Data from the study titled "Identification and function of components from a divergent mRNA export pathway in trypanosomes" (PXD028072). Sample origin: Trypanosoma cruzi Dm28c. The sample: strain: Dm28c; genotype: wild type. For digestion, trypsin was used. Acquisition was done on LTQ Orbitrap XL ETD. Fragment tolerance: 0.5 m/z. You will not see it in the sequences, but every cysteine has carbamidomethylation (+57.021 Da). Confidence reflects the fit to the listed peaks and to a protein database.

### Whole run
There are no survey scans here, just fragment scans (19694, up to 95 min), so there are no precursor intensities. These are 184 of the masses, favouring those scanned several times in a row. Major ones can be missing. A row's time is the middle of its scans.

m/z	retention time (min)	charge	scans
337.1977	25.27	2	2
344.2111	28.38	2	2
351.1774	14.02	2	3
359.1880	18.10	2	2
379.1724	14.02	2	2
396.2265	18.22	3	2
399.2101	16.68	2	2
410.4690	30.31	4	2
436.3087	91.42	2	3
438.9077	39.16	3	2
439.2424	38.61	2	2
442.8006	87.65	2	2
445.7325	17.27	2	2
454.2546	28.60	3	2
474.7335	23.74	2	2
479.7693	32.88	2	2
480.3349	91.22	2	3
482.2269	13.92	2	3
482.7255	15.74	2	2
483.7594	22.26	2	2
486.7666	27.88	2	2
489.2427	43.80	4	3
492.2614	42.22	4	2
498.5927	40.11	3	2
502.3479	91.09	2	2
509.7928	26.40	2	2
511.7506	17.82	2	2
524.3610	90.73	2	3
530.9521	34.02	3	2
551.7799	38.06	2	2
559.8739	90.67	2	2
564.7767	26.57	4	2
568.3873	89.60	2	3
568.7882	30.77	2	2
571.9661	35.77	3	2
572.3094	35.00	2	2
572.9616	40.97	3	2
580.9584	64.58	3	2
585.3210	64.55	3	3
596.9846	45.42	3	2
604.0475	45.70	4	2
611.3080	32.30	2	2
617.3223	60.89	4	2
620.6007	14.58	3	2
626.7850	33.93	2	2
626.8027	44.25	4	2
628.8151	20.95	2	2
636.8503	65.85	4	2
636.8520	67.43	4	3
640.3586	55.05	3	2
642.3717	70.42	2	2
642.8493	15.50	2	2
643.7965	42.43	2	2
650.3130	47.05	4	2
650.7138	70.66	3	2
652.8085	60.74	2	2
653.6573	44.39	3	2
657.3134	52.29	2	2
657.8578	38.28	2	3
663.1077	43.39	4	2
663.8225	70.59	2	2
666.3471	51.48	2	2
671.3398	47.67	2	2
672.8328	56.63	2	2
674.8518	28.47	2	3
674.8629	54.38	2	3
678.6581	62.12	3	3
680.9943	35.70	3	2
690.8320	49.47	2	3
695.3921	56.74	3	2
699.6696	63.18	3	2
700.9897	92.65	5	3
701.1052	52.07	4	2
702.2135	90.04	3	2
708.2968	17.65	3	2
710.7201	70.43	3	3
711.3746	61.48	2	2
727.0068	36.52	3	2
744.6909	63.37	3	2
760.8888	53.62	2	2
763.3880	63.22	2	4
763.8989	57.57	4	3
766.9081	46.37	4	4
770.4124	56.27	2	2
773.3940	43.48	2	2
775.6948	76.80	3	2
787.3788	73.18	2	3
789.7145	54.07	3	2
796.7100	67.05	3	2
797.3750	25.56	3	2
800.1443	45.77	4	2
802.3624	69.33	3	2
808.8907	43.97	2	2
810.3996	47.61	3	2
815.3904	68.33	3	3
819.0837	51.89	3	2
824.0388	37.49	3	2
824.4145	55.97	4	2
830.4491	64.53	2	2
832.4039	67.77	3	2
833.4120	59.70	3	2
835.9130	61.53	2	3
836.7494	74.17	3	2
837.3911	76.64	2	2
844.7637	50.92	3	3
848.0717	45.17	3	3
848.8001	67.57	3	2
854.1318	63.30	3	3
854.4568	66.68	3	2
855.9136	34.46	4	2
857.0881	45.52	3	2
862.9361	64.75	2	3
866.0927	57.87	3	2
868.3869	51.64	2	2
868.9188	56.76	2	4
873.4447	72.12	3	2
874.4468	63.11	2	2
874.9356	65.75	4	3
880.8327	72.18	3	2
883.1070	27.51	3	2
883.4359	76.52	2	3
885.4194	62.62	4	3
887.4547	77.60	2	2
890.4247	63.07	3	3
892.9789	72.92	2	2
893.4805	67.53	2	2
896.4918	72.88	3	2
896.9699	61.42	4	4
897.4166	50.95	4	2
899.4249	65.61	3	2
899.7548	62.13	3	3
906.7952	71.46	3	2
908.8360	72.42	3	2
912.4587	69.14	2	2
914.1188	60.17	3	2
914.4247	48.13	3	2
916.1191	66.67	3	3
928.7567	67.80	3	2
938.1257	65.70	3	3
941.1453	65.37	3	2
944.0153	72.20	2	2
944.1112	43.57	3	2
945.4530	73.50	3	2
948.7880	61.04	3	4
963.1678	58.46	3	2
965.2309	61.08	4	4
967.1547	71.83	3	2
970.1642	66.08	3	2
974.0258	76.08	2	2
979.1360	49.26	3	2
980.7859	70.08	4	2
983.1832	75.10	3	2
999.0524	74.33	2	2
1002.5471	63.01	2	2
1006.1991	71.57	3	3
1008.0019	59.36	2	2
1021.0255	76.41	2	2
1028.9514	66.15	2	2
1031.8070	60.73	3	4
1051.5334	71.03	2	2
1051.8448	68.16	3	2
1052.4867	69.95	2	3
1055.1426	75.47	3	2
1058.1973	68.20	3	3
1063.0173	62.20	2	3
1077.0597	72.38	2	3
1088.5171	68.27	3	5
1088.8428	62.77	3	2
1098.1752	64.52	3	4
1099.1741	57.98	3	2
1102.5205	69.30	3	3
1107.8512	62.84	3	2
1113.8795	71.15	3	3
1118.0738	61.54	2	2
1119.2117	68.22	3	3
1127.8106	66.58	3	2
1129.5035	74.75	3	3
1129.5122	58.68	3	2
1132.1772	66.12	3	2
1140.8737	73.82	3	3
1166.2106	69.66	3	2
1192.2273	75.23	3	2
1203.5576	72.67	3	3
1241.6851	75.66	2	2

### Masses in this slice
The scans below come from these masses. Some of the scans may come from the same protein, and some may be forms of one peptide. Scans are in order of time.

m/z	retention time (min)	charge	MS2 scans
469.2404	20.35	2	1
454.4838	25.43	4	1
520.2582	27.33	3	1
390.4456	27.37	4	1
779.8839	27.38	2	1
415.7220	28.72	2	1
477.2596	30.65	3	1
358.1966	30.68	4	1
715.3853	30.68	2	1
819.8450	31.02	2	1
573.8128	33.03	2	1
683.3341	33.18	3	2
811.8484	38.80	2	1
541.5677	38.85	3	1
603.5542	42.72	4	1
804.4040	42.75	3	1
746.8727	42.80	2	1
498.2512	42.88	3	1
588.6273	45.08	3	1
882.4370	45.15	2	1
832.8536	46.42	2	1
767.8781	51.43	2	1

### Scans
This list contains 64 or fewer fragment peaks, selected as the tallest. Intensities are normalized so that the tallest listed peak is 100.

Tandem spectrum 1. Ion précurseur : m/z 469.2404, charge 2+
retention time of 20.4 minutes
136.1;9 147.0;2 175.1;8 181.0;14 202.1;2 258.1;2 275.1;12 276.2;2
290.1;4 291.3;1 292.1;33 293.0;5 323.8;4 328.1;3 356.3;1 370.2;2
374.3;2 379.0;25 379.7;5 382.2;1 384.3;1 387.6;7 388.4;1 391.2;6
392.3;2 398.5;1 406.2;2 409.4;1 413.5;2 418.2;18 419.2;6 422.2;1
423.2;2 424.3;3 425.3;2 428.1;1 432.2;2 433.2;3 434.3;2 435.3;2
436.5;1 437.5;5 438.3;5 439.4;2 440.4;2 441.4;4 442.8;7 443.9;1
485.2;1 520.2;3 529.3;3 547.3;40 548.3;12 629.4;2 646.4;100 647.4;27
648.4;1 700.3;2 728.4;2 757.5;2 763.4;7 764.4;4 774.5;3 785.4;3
Ions assigned: 175.1 = y1 +R, 290.1 = y2 +D, 418.2 = y3 +K, 547.3 = y4 +E, 646.4 = y5 +V, 323.8 = y5^2, 774.5 = y6 +Q, 292.1 = b2 +YQ, 391.2 = b3 +V, 520.2 = b4 +E, 763.4 = b6 +KD, 529.3 = y4-18, 379.0 = y6-18^2, 275.1 = b2-17, 392.3 = b3 13C, 419.2 = y3 13C, 548.3 = y4 13C, 647.4 = y5 13C, 764.4 = b6 13C
Candidates:
#1 YQVEKDR (99%)

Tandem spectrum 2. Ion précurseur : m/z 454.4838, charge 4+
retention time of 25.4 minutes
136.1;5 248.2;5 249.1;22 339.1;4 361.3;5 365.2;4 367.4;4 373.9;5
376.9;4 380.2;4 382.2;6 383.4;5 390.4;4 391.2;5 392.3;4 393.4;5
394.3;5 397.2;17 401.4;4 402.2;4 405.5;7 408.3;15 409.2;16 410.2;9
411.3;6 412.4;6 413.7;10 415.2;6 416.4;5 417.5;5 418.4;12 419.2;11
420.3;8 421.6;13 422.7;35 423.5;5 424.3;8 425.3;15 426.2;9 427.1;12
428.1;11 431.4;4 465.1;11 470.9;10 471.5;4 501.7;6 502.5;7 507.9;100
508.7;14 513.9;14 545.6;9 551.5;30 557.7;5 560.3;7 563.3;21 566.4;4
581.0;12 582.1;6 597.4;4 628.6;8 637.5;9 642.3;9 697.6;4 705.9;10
Ions assigned: 560.3 = y4, 581.0 = y9^2, 637.5 = y10^2 +L, 705.9 = y11^2 +H, 513.9 = y12^3 +Q, 551.5 = y13^3 +I, 421.6 = b7^2, 249.1 = a2
Candidates:
#1 YIQHLADREEERQK (45%)
#2 YLQHLADREEERQK (45%)
The I/L forms fit the peaks equally well.

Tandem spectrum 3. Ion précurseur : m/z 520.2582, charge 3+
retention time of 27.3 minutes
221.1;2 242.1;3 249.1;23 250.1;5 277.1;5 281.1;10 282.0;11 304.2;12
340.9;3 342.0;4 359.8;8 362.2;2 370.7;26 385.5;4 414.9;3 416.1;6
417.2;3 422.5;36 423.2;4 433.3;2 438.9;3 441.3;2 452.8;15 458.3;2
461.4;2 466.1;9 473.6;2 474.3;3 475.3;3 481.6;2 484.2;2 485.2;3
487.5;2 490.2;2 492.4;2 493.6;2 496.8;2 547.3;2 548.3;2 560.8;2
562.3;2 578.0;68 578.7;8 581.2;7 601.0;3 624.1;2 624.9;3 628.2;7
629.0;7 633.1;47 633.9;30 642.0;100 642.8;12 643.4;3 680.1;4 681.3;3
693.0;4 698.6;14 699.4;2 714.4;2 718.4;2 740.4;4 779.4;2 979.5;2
Ions assigned: 304.2 = y2 +ER, 433.3 = y3 +E, 562.3 = y4 +E, 282.0 = y4^2, 718.4 = y5 +R, 359.8 = y5^2, 452.8 = y7^2 +AD, 578.0 = y9^2 +HL, 642.0 = y10^2 +Q, 698.6 = y11^2 +I, 466.1 = y11^3, 277.1 = b2 +YI, 693.0 = b11^2, 422.5 = y10-18^3, 249.1 = a2
Candidates:
#1 YIQHLADREEER (50%)
#2 YLQHLADREEER (50%)
The I/L forms fit the peaks equally well.

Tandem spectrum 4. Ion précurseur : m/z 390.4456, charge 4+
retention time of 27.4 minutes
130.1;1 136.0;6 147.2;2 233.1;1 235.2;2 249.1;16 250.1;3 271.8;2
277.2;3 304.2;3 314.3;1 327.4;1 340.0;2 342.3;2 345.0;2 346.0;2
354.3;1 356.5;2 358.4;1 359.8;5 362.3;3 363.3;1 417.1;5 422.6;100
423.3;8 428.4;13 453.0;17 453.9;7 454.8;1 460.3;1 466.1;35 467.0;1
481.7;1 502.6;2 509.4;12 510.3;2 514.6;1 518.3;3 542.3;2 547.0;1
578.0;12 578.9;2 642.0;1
Ions assigned: 304.2 = y2 +ER, 359.8 = y5^2 +REE, 417.1 = y6^2 +D, 453.0 = y7^2 +A, 509.4 = y8^2 +L, 340.0 = y8^3, 578.0 = y9^2 +H, 428.4 = y10^3 +Q, 466.1 = y11^3 +I, 277.2 = b2 +YI, 249.1 = a2, 422.6 = y10-18^3 or y10-17^3
Candidates:
#1 YIQHLADREEER (50%)
#2 YLQHLADREEER (50%)
The I/L forms fit the peaks equally well.

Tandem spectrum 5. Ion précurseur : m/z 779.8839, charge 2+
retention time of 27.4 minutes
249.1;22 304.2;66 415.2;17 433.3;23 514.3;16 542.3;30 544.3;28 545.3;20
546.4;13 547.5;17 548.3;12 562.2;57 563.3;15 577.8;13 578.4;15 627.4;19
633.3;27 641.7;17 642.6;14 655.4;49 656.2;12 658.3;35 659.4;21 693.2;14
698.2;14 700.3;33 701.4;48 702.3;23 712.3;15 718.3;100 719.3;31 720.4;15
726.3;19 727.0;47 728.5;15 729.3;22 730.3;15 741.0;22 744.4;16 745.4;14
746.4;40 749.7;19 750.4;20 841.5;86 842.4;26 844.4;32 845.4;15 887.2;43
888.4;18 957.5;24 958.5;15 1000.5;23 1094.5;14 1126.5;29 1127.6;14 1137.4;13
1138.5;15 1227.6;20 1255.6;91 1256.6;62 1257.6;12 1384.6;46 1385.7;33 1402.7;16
Ions assigned: 304.2 = y2 +ER, 433.3 = y3 +E, 562.2 = y4 +E, 718.3 = y5 +R, 577.8 = y9^2, 641.7 = y10^2 +Q, 542.3 = b4, 655.4 = b5 +L, 726.3 = b6 +A, 841.5 = b7 +D, 1126.5 = b9 +RE, 1255.6 = b10 +E, 1384.6 = b11 +E, 415.2 = y3-18, 544.3 = y4-18, 249.1 = a2, 514.3 = a4, 627.4 = a5, 1227.6 = a10, 563.3 = y4 13C, 656.2 = b5 13C, 719.3 = y5 13C, 842.4 = b7 13C, 1127.6 = b9 13C, 1256.6 = b10 13C, 1385.7 = b11 13C
Candidates:
#1 YIQHLADREEER (50%)
#2 YLQHLADREEER (50%)
The I/L forms fit the peaks equally well.

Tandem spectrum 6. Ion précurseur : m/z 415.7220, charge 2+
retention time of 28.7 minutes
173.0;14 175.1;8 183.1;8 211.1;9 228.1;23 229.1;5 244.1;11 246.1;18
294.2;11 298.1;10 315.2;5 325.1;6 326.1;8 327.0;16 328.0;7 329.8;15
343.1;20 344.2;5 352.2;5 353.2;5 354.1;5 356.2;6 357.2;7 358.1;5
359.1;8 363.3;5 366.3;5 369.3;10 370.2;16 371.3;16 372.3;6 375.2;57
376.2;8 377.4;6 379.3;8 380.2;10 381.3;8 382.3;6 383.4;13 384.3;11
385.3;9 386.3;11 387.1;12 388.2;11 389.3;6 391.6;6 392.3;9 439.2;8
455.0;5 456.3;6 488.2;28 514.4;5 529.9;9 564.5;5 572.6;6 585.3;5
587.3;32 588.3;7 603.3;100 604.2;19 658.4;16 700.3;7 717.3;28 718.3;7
Ions assigned: 175.1 = y1 +R, 246.1 = y2 +A, 375.2 = y3 +E, 488.2 = y4 +L, 603.3 = y5 +D, 717.3 = y6 +N, 228.1 = b2 +IN, 343.1 = b3 +D, 456.3 = b4 +L, 357.2 = y3-18, 700.3 = y6-17, 211.1 = b2-17, 325.1 = b3-18, 326.1 = b3-17, 439.2 = b4-17, 315.2 = a3, 376.2 = y3 13C, 604.2 = y5 13C, 718.3 = y6 13C
Candidates:
#1 INDLEAR (99%)

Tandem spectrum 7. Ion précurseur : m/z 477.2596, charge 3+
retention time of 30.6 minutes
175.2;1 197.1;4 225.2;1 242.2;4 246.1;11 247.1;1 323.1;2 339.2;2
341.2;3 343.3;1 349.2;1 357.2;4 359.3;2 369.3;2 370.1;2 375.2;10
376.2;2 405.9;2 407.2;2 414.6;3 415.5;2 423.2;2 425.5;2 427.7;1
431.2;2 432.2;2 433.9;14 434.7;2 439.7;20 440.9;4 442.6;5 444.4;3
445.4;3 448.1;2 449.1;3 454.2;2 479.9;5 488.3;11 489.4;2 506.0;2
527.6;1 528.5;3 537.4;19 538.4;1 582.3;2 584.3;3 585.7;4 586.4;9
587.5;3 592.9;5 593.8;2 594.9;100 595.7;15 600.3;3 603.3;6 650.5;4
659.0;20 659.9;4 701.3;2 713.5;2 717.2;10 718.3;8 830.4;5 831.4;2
Relative to scan 6, the neutral mass is about 599.33 Da heavier. Recurring here: scan 6's y2, y3, y4, y5 and y6.
Ions assigned: 246.1 = y2 +AR, 375.2 = y3 +E, 488.3 = y4 +L, 603.3 = y5 +D, 717.2 = y6 +N, 359.3 = y6^2, 830.4 = y7 +I, 479.9 = y8^2 +K, 537.4 = y9^2 +D, 594.9 = y10^2 +D, 659.0 = y11^2 +K, 439.7 = y11^3, 242.2 = b2 +LK, 600.3 = b5 +DDK, 592.9 = b10^2, 433.9 = y11-18^3 or y11-17^3, 376.2 = y3 13C, 489.4 = y4 13C, 831.4 = y7 13C
Candidates:
#1 LKDDKINDLEAR (99%)

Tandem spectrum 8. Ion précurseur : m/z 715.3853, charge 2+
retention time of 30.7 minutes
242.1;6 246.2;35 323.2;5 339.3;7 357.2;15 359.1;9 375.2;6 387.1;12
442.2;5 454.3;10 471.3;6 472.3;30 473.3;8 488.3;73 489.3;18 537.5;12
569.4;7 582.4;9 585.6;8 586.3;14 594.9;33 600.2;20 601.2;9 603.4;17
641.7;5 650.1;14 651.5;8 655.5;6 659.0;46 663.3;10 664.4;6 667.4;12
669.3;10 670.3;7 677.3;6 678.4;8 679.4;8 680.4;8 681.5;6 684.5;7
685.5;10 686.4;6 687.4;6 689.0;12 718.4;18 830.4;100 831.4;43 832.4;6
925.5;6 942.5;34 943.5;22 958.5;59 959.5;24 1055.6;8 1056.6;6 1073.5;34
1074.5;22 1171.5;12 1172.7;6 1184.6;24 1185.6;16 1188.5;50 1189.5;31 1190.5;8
Same neutral mass as scan 7, at another charge and at about the same time. Shared peaks include that scan's y3, y4, y5, y6^2, y7, y9^2, y10^2 and y11^2.
Ions assigned: 246.2 = y2 +AR, 375.2 = y3 +E, 488.3 = y4 +L, 603.4 = y5 +D, 359.1 = y6^2 +N, 830.4 = y7 +I, 958.5 = y8 +K, 1073.5 = y9 +D, 537.5 = y9^2, 1188.5 = y10 +D, 594.9 = y10^2, 659.0 = y11^2 +K, 242.1 = b2 +LK, 357.2 = b3 +D, 472.3 = b4 +D, 600.2 = b5 +K, 942.5 = b8 +IND, 1184.6 = b10 +LE, 471.3 = y4-17, 1171.5 = y10-17, 339.3 = b3-18, 454.3 = b4-18, 582.4 = b5-18, 925.5 = b8-17, 473.3 = b4 13C, 489.3 = y4 13C, 601.2 = b5 13C, 831.4 = y7 13C, 943.5 = b8 13C, 959.5 = y8 13C, 1074.5 = y9 13C, 1172.7 = y10-17 13C, 1185.6 = b10 13C, 1189.5 = y10 13C
Candidates:
#1 LKDDKINDLEAR (99%)

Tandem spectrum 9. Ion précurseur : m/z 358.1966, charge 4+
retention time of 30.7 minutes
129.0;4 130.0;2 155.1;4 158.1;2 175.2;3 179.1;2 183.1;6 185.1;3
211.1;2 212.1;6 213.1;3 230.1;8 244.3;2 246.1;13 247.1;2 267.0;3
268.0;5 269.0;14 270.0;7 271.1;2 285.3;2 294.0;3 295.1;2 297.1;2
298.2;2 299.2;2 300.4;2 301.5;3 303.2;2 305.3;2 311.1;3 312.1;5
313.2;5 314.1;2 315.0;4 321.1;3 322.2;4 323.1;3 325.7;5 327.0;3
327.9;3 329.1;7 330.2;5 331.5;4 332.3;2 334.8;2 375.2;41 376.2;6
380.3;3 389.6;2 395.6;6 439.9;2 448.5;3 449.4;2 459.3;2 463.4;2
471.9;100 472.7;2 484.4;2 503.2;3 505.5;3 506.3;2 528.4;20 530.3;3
Against scan 6, the neutral mass is about 599.33 Da heavier. The peaks in common include that scan's y1, y2 and y3.
Ions assigned: 175.2 = y1 +R, 246.1 = y2 +A, 375.2 = y3 +E, 471.9 = b8^2, 528.4 = b9^2 or y9-18^2, 376.2 = y3 13C
Candidates:
#1 LKDDKINDLEAR (95%)

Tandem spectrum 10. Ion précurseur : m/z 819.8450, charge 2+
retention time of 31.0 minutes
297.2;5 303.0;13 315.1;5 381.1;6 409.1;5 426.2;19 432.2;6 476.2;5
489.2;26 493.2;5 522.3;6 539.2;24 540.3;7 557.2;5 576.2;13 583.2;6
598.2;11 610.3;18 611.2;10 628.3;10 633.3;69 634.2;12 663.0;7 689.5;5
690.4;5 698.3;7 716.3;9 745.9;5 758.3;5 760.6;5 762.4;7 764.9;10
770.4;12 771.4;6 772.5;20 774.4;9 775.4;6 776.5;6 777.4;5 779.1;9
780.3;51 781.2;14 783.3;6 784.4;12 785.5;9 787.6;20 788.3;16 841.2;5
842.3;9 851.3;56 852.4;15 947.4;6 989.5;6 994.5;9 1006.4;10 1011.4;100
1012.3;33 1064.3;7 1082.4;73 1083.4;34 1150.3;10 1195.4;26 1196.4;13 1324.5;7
Ions assigned: 303.0 = y2 +QR, 432.2 = y3 +E, 489.2 = y4 +G, 576.2 = y5 +S, 633.3 = y6 +G, 780.3 = y7 +M[Oxidation], 851.3 = y8 +A, 1011.4 = y9 +C, 1082.4 = y10 +A, 1195.4 = y11 +L, 598.2 = y11^2, 1324.5 = y12 +E, 698.3 = y13^2 +A, 315.1 = b3 +ENA, 557.2 = b5 +EL, 628.3 = b6 +A, 788.3 = b7 +C, 1006.4 = b9 +AM[Oxidation], 1150.3 = b11 +GS, 762.4 = y7-18, 1064.3 = y10-18, 297.2 = b3-18, 539.2 = b5-18, 610.3 = b6-18, 842.3 = b8-17, 426.2 = b4-18 or y8^2, 634.2 = y6 13C, 781.2 = y7 13C, 852.4 = y8 13C, 1012.3 = y9 13C, 1083.4 = y10 13C, 1196.4 = y11 13C
Candidates:
#1 ENAELACAM[Oxidation]GSGEQR (99%)

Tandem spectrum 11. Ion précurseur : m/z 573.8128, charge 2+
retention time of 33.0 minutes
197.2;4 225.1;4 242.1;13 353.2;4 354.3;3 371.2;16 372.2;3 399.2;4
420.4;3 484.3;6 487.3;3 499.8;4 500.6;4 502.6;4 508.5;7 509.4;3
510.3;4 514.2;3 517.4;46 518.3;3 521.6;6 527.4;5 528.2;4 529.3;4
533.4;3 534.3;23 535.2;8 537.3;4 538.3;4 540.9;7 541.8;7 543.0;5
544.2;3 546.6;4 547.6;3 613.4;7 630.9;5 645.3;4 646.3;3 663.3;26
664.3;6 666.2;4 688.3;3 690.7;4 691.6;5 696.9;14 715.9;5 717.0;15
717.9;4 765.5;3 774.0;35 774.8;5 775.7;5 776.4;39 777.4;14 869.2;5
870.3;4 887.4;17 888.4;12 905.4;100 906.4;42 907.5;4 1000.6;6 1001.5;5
Ions assigned: 534.3 = y4, 663.3 = y5 +E, 776.4 = y6 +L, 905.4 = y7 +E, 517.4 = y8^2 +K, 242.1 = b2 +LK, 371.2 = b3 +E, 484.3 = b4 +L, 613.4 = b5 +E, 887.4 = b7 +NC, 1000.6 = b8 +L, 645.3 = y5-18, 225.1 = b2-17, 353.2 = b3-18, 372.2 = b3 13C, 535.2 = y4 13C, 664.3 = y5 13C, 777.4 = y6 13C, 906.4 = y7 13C, 1001.5 = b8 13C
Candidates:
#1 LKELENCLK (99%)

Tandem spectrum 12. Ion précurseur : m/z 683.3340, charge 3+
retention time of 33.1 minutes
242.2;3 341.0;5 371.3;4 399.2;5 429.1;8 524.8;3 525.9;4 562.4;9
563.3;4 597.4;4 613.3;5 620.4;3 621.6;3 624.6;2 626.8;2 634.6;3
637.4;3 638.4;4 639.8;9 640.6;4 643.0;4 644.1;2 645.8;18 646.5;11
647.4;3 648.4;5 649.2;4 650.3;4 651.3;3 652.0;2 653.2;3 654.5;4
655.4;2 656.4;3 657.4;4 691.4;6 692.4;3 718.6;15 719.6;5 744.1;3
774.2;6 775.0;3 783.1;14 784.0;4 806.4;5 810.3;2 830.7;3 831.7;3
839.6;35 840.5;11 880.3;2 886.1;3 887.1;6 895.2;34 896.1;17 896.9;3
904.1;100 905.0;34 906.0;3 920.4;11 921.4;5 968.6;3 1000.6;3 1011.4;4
Against scan 11, the neutral mass is about 901.37 Da heavier. The peaks in common include that scan's b2, b3 and b8.
Ions assigned: 399.2 = y3 +HSR, 562.4 = y4 +Y, 691.4 = y5 +E, 806.4 = y6 +D, 920.4 = y7 +N, 524.8 = y8^2 +K, 718.6 = y11^2 +NCL, 783.1 = y12^2 +E, 839.6 = y13^2 +L, 904.1 = y14^2 +E, 645.8 = y15^3 +K, 242.2 = b2 +LK, 371.3 = b3 +E, 1000.6 = b8, 895.2 = y14-18^2, 639.8 = y15-18^3, 563.3 = y4 13C, 692.4 = y5 13C, 921.4 = y7 13C
Candidates:
#1 LKELENCLKNDEYHSR (99%)

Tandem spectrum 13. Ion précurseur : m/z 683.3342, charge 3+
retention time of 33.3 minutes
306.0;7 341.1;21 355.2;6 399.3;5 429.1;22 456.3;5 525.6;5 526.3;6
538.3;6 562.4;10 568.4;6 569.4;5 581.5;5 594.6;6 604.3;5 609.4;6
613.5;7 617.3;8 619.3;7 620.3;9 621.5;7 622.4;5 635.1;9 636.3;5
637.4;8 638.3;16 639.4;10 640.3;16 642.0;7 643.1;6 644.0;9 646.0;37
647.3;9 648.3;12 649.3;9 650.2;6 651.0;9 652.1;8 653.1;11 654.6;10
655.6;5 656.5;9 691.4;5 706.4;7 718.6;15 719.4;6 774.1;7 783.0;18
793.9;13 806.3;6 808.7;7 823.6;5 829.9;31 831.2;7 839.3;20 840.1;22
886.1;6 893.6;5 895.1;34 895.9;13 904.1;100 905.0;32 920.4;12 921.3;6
Same precursor as scan 12 and at about the same time. Recurring here: scan 12's y5, y6, y7, y11^2, y12^2, y13^2, y14^2 and y15^3.
Ions assigned: 399.3 = y3 +HSR, 562.4 = y4 +Y, 691.4 = y5 +E, 806.3 = y6 +D, 920.4 = y7 +N, 581.5 = y9^2 +LK, 718.6 = y11^2 +NC, 783.0 = y12^2 +E, 839.3 = y13^2 +L, 904.1 = y14^2 +E, 646.0 = y15^3 +K, 895.1 = y14-18^2, 921.3 = y7 13C
Candidates:
#1 LKELENCLKNDEYHSR (99%)

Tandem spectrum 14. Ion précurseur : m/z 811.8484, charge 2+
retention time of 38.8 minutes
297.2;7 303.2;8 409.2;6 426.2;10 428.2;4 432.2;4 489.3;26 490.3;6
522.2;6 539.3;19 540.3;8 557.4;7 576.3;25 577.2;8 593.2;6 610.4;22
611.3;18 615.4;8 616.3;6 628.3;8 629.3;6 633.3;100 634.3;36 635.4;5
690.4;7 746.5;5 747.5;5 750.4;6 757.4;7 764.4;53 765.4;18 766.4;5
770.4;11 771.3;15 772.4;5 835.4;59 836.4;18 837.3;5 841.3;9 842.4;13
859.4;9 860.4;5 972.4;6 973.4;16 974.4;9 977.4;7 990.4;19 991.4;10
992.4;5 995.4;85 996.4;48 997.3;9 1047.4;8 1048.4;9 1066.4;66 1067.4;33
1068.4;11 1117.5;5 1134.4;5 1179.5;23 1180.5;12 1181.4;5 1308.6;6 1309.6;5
Relative to scan 10, this peptide measures about 15.99 Da lighter. Shared peaks include scan 10's b5, b6, y2, y3, y4, y5 and y6. Moved by the same mass: scan 10's b9 to 990.4, b11 to 1134.4, y7 to 764.4, y8 to 835.4, y9 to 995.4.
Ions assigned: 303.2 = y2 +QR, 432.2 = y3 +E, 489.3 = y4 +G, 576.3 = y5 +S, 633.3 = y6 +G, 764.4 = y7 +M, 835.4 = y8 +A, 995.4 = y9 +C, 1066.4 = y10 +A, 1179.5 = y11 +L, 1308.6 = y12 +E, 690.4 = y13^2 +A, 557.4 = b5, 628.3 = b6 +A, 859.4 = b8 +CA, 990.4 = b9 +M, 1047.4 = b10 +G, 1134.4 = b11 +S, 615.4 = y6-18, 409.2 = y8-18^2, 977.4 = y9-18, 1048.4 = y10-18, 297.2 = b3-18, 426.2 = b4-18, 539.3 = b5-18, 610.4 = b6-18, 770.4 = b7-18, 771.3 = b7-17, 841.3 = b8-18, 842.4 = b8-17, 972.4 = b9-18, 973.4 = b9-17, 1117.5 = b11-17, 490.3 = y4 13C, 577.2 = y5 13C, 634.3 = y6 13C, 765.4 = y7 13C, 772.4 = b7-17 13C, 836.4 = y8 13C, 860.4 = b8 13C, 974.4 = b9-17 13C, 991.4 = b9 13C, 996.4 = y9 13C, 1067.4 = y10 13C, 1180.5 = y11 13C, 1309.6 = y12 13C
Candidates:
#1 ENAELACAMGSGEQR (99%)

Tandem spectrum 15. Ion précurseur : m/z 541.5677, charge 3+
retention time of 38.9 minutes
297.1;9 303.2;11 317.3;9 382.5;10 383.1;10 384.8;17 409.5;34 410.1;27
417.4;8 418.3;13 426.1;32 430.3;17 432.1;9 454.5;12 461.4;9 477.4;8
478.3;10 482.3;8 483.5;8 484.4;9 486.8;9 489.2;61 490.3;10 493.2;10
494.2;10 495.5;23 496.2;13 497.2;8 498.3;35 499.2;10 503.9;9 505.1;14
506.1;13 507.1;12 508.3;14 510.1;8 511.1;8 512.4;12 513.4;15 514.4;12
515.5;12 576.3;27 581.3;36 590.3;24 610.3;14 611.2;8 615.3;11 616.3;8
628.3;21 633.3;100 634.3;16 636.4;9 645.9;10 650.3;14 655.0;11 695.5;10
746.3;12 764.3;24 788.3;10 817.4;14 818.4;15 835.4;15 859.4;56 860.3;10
The same neutral mass as scan 14, in a different charge state and at about the same time. The peaks in common include that scan's b6, b8, y2, y4, y5, y6, y7 and y8.
Ions assigned: 303.2 = y2 +QR, 489.2 = y4 +GE, 576.3 = y5 +S, 633.3 = y6 +G, 764.3 = y7 +M, 835.4 = y8 +A, 418.3 = y8^2, 498.3 = y9^2 +C, 590.3 = y11^2 +LA, 655.0 = y12^2 +E, 628.3 = b6, 788.3 = b7 +C, 859.4 = b8 +A, 430.3 = b8^2, 615.3 = y6-18, 581.3 = y11-18^2, 297.1 = b3-18, 426.1 = b4-18, 610.3 = b6-18, 490.3 = y4 13C, 634.3 = y6 13C, 860.3 = b8 13C
Candidates:
#1 ENAELACAMGSGEQR (99%)

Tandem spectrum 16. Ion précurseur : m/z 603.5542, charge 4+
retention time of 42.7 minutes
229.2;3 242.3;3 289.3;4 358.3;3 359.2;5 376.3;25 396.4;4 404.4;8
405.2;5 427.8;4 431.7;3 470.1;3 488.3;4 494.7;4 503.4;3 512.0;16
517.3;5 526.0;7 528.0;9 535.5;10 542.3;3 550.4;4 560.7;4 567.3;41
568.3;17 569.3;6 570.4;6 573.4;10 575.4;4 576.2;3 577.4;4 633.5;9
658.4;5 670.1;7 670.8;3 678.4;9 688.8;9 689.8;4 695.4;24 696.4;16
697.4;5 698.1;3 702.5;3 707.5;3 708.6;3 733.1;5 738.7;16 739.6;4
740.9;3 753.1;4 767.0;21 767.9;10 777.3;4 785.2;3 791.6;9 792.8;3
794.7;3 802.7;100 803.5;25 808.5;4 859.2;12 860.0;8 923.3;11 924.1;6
Ions assigned: 289.3 = y2 +NR, 404.4 = y3 +D, 567.3 = y4 +Y, 695.4 = y5 +Q, 808.5 = y6 +L, 688.8 = b11^2, 738.7 = b12^2 +V, 767.0 = b13^2 +G, 512.0 = b13^3, 802.7 = b14^2 +A, 535.5 = b14^3, 859.2 = b15^2 +L, 923.3 = b16^2 +Q, 678.4 = y5-17, 573.4 = y10-18^2 or b15^3, 568.3 = y4 13C
Candidates:
#1 YQVEKDRLTDQVGALQYDNR (99%)

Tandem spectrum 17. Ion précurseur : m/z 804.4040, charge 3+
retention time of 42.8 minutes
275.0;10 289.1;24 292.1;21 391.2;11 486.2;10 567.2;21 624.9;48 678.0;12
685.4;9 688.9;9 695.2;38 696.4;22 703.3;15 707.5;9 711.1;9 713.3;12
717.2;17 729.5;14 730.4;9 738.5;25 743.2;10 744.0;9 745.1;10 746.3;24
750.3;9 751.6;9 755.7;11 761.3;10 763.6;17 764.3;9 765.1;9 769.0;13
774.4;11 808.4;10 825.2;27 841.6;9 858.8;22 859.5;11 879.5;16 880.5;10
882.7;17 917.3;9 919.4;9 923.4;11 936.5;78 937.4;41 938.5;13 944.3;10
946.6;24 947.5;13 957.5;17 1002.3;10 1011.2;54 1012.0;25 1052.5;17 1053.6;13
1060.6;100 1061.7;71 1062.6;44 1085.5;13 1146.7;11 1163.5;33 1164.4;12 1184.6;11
The same neutral mass as scan 16, in a different charge state and at about the same time. The peaks in common include scan 16's b11^2, b15^2, y2, y4, y5 and y6.
Ions assigned: 289.1 = y2 +NR, 567.2 = y4 +YD, 695.2 = y5 +Q, 808.4 = y6 +L, 879.5 = y7 +A, 936.5 = y8 +G, 1163.5 = y10 +QV, 825.2 = y14^2, 882.7 = y15^2 +D, 946.6 = y16^2 +K, 1011.2 = y17^2 +E, 1060.6 = y18^2 +V, 750.3 = y19^3 +Q, 292.1 = b2 +YQ, 391.2 = b3 +V, 624.9 = b10^2, 688.9 = b11^2 +Q, 858.8 = b15^2, 729.5 = b12-18^2, 919.4 = b7 or y8-17, 880.5 = y7 13C, 937.4 = y8 13C, 1164.4 = y10 13C
Candidates:
#1 YQVEKDRLTDQVGALQYDNR (99%)

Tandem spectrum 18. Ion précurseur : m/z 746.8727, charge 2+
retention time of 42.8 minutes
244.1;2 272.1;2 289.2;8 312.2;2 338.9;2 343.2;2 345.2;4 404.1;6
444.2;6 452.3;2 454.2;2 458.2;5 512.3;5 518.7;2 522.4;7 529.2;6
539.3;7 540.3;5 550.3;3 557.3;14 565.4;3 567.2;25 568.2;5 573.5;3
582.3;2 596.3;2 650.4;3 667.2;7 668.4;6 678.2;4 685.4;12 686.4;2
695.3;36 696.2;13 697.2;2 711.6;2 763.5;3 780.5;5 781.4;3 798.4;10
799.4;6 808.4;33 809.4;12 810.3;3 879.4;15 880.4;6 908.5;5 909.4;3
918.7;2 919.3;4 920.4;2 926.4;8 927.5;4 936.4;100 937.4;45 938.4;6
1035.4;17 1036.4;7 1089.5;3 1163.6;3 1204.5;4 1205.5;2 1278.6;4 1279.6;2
Against scan 16, this peptide measures about 918.46 Da lighter. Shared peaks include that scan's y2, y3, y4, y5 and y6.
Ions assigned: 289.2 = y2 +NR, 404.1 = y3 +D, 567.2 = y4 +Y, 695.3 = y5 +Q, 808.4 = y6 +L, 879.4 = y7 +A, 936.4 = y8 +G, 1035.4 = y9 +V, 1163.6 = y10 +Q, 582.3 = y10^2, 1278.6 = y11 +D, 458.2 = b4, 557.3 = b5 +V, 685.4 = b7 +GA, 798.4 = b8 +L, 926.4 = b9 +Q, 1089.5 = b10 +Y, 1204.5 = b11 +D, 272.1 = y2-17, 678.2 = y5-17, 919.3 = y8-17, 312.2 = b3-18, 539.3 = b5-18, 596.3 = b6-18, 667.2 = b7-18, 780.5 = b8-18, 908.5 = b9-18, 529.2 = a5, 568.2 = y4 13C, 686.4 = b7 13C, 696.2 = y5 13C, 799.4 = b8 13C, 809.4 = y6 13C, 880.4 = y7 13C, 920.4 = y8-17 13C, 927.5 = b9 13C, 937.4 = y8 13C, 1036.4 = y9 13C, 1205.5 = b11 13C, 1279.6 = y11 13C
Candidates:
#1 LTDQVGALQYDNR (99%)

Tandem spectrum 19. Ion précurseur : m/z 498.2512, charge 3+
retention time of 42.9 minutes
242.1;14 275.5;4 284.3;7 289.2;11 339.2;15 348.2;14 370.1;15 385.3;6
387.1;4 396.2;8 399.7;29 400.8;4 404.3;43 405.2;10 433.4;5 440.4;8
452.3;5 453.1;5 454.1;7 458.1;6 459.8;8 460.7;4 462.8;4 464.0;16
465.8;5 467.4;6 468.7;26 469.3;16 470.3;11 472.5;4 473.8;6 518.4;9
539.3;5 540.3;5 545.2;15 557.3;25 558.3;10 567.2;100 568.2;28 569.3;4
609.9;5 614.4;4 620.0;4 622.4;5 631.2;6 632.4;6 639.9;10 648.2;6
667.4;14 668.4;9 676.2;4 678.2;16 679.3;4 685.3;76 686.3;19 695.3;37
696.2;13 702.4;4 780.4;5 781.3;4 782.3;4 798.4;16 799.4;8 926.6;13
The same neutral mass as scan 18, in a different charge state and at about the same time. The peaks in common include that scan's b5, b7, b8, b9, y2, y3, y4 and y5.
Ions assigned: 289.2 = y2 +NR, 404.3 = y3 +D, 567.2 = y4 +Y, 695.3 = y5 +Q, 348.2 = y5^2, 440.4 = y7^2 +AL, 468.7 = y8^2 +G, 518.4 = y9^2 +V, 639.9 = y11^2 +DQ, 458.1 = b4, 557.3 = b5 +V, 614.4 = b6 +G, 685.3 = b7 +A, 798.4 = b8 +L, 399.7 = b8^2, 926.6 = b9 +Q, 464.0 = b9^2, 545.2 = b10^2 +Y, 387.1 = y3-17, 678.2 = y5-17, 539.3 = b5-18, 780.4 = b8-18, 405.2 = y3 13C, 558.3 = b5 13C, 568.2 = y4 13C, 679.3 = y5-17 13C, 686.3 = b7 13C, 696.2 = y5 13C, 799.4 = b8 13C
Candidates:
#1 LTDQVGALQYDNR (99%)

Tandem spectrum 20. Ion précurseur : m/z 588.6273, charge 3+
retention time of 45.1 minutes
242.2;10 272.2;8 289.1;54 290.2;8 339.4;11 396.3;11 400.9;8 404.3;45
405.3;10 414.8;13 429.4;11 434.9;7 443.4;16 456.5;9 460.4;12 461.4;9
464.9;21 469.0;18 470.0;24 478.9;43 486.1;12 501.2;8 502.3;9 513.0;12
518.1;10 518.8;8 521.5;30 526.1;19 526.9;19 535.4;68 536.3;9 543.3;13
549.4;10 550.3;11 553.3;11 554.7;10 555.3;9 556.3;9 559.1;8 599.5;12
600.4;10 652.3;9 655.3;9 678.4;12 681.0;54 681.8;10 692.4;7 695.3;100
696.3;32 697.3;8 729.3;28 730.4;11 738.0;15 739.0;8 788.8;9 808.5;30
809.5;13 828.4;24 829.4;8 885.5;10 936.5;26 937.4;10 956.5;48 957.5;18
Compared with scan 19, the neutral mass is about 271.13 Da heavier. Recurring here: scan 19's y2, y3 and y5. Shifted by that mass, divided by the ion's charge: that scan's b4 to 729.3 (b6 here), b5 to 828.4 (b7 here), b6 to 885.5 (b8 here), b7 to 956.5 (b9 here), b8^2 to 535.4 (b10^2 here).
Ions assigned: 289.1 = y2 +NR, 404.3 = y3 +D, 695.3 = y5 +QY, 808.5 = y6 +L, 936.5 = y8 +GA, 729.3 = b6, 828.4 = b7 +V, 414.8 = b7^2, 885.5 = b8 +G, 443.4 = b8^2, 956.5 = b9 +A, 478.9 = b9^2, 535.4 = b10^2 +L, 599.5 = b11^2 +Q, 681.0 = b12^2 +Y, 405.3 = y3 13C, 696.3 = y5 13C, 730.4 = b6 13C, 809.5 = y6 13C, 829.4 = b7 13C, 937.4 = y8 13C, 957.5 = b9 13C
Candidates:
#1 DRLTDQVGALQYDNR (99%)

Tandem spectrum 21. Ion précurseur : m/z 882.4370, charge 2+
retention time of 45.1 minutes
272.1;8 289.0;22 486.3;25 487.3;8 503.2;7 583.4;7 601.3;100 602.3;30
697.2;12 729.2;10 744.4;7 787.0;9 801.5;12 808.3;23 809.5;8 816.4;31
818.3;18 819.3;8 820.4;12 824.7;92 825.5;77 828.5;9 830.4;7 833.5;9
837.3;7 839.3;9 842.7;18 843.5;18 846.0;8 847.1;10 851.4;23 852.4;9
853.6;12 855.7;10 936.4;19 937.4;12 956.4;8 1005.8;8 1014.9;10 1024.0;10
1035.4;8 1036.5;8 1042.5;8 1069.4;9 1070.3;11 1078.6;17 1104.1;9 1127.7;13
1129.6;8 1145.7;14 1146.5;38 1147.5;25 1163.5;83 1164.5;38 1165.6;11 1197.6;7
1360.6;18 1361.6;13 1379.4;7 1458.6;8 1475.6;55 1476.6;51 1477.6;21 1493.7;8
Same neutral mass as scan 20, in a different charge state and at about the same time. Shared peaks include scan 20's b6, b7, b9, y2, y6 and y8.
Ions assigned: 289.0 = y2 +NR, 808.3 = y6, 936.4 = y8 +GA, 1035.4 = y9 +V, 1163.5 = y10 +Q, 824.7 = y14^2, 272.1 = b2 +DR, 486.3 = b4 +LT, 601.3 = b5 +D, 729.2 = b6 +Q, 828.5 = b7 +V, 956.4 = b9 +GA, 1069.4 = b10 +L, 1197.6 = b11 +Q, 1360.6 = b12 +Y, 1475.6 = b13 +D, 1146.5 = y10-17, 583.4 = b5-18, 1458.6 = b13-17, 487.3 = b4 13C, 602.3 = b5 13C, 809.5 = y6 13C, 937.4 = y8 13C, 1147.5 = y10-17 13C, 1164.5 = y10 13C, 1476.6 = b13 13C
Candidates:
#1 DRLTDQVGALQYDNR (99%)

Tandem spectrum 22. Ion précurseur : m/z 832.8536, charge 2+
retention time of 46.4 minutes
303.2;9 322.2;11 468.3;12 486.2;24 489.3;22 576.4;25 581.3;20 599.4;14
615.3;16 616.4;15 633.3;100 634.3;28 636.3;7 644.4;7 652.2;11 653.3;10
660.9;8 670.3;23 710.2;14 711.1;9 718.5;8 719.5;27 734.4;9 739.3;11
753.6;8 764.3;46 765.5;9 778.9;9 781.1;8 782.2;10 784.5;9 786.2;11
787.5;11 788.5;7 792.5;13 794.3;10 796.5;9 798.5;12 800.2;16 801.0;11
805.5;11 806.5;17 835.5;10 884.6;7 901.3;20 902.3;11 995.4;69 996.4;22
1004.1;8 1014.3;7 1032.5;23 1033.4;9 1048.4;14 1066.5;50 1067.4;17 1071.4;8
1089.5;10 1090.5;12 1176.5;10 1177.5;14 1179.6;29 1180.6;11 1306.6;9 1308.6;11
Compared with scan 14, this peptide measures about 42.01 Da heavier. Recurring here: scan 14's y5, y6, y7, y8, y9, y10, y11 and y12. Moved by the same mass: scan 14's b5 to 599.4, b6 to 670.3, b8 to 901.3, b9 to 1032.5, b10 to 1089.5.
Ions assigned: 303.2 = y2 +QR, 489.3 = y4 +GE, 576.4 = y5 +S, 633.3 = y6 +G, 764.3 = y7 +M, 835.5 = y8 +A, 995.4 = y9 +C, 1066.5 = y10 +A, 1179.6 = y11 +L, 1308.6 = y12 +E, 486.2 = b4, 599.4 = b5 +L, 670.3 = b6 +A, 901.3 = b8 +CA, 1032.5 = b9 +M, 1089.5 = b10 +G, 1176.5 = b11 +S, 615.3 = y6-18, 468.3 = b4-18, 581.3 = b5-18, 652.2 = b6-18, 1014.3 = b9-18, 1071.4 = b10-18, 634.3 = y6 13C, 765.5 = y7 13C, 902.3 = b8 13C, 996.4 = y9 13C, 1033.4 = b9 13C, 1067.4 = y10 13C, 1180.6 = y11 13C
Candidates:
#1 [Acetyl]-ENAELACAMGSGEQR (80%)
#2 other (20%)

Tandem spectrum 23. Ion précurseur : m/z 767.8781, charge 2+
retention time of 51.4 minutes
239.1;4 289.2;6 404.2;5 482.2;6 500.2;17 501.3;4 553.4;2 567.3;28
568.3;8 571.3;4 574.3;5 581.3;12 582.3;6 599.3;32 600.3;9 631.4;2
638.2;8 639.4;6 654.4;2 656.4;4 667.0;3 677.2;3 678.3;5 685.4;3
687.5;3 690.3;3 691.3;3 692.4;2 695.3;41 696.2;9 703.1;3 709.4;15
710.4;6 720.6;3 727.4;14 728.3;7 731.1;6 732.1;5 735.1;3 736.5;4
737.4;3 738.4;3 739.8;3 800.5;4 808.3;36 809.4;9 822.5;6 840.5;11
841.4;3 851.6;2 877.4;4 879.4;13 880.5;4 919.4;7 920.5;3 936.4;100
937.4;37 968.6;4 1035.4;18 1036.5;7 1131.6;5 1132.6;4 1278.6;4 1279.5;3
Relative to scan 19, the neutral mass is about 42.01 Da heavier. Recurring here: scan 19's y2, y3, y4 and y5. Shifted by that mass: scan 19's b4 to 500.2, b5 to 599.3, b6 to 656.4, b7 to 727.4, b8 to 840.5.
Ions assigned: 289.2 = y2 +NR, 404.2 = y3 +D, 567.3 = y4 +Y, 695.3 = y5 +Q, 808.3 = y6 +L, 879.4 = y7 +A, 936.4 = y8 +G, 1035.4 = y9 +V, 1278.6 = y11 +DQ, 690.3 = y12^2 +T, 500.2 = b4, 599.3 = b5 +V, 656.4 = b6 +G, 727.4 = b7 +A, 840.5 = b8 +L, 968.6 = b9 +Q, 1131.6 = b10 +Y, 677.2 = y5-18, 678.3 = y5-17, 919.4 = y8-17, 239.1 = b2-18, 482.2 = b4-18, 581.3 = b5-18, 709.4 = b7-18, 822.5 = b8-18, 571.3 = a5, 501.3 = b4 13C, 568.3 = y4 13C, 600.3 = b5 13C, 696.2 = y5 13C, 728.3 = b7 13C, 809.4 = y6 13C, 841.4 = b8 13C, 880.5 = y7 13C, 920.5 = y8-17 13C, 937.4 = y8 13C, 1036.5 = y9 13C, 1132.6 = b10 13C, 1279.5 = y11 13C
Candidates:
#1 [Acetyl]-LTDQVGALQYDNR (80%)
#2 other (20%)

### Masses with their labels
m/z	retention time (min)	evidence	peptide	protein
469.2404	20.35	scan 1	YQVEKDR	C2 domain-containing protein (V5B4V3)
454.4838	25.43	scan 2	YIQHLADREEERQK (I or L uncertain)	C2 domain-containing protein (V5B4V3)
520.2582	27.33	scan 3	YIQHLADREEER (I or L uncertain)	C2 domain-containing protein (V5B4V3)
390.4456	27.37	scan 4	YIQHLADREEER (I or L uncertain)	C2 domain-containing protein (V5B4V3)
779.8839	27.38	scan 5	YIQHLADREEER (I or L uncertain)	C2 domain-containing protein (V5B4V3)
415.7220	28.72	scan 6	INDLEAR	C2 domain-containing protein (V5B4V3)
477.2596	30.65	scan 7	LKDDKINDLEAR	C2 domain-containing protein (V5B4V3)
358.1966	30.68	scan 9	LKDDKINDLEAR	C2 domain-containing protein (V5B4V3)
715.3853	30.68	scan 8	LKDDKINDLEAR	C2 domain-containing protein (V5B4V3)
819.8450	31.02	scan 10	ENAELACAM[Oxidation]GSGEQR	C2 domain-containing protein (V5B4V3)
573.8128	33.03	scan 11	LKELENCLK	C2 domain-containing protein (V5B4V3)
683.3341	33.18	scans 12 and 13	LKELENCLKNDEYHSR	C2 domain-containing protein (V5B4V3)
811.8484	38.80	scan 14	ENAELACAMGSGEQR	C2 domain-containing protein (V5B4V3)
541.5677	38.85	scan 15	ENAELACAMGSGEQR	C2 domain-containing protein (V5B4V3)
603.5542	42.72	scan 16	YQVEKDRLTDQVGALQYDNR	C2 domain-containing protein (V5B4V3)
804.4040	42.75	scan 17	YQVEKDRLTDQVGALQYDNR	C2 domain-containing protein (V5B4V3)
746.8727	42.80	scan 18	LTDQVGALQYDNR	C2 domain-containing protein (V5B4V3)
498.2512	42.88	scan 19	LTDQVGALQYDNR	C2 domain-containing protein (V5B4V3)
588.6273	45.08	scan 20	DRLTDQVGALQYDNR	C2 domain-containing protein (V5B4V3)
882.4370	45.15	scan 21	DRLTDQVGALQYDNR	C2 domain-containing protein (V5B4V3)
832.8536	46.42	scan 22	[Acetyl]-ENAELACAMGSGEQR (uncertain)	C2 domain-containing protein (V5B4V3), if the peptide is right
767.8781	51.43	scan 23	[Acetyl]-LTDQVGALQYDNR (uncertain)	C2 domain-containing protein (V5B4V3), if the peptide is right

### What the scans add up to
- Scans 1, 2, 3, 4, 5, 6, 7, 8, 9, 10, 11, 12, 13, 14, 15, 16, 17, 18, 19, 20 and 21: 11 peptides of C2 domain-containing protein (TCDM_11424, V5B4V3). These scans cover residues 555-569, 578-591 and 596-643 of its 934 residues. Scans 22 and 23 may belong here too.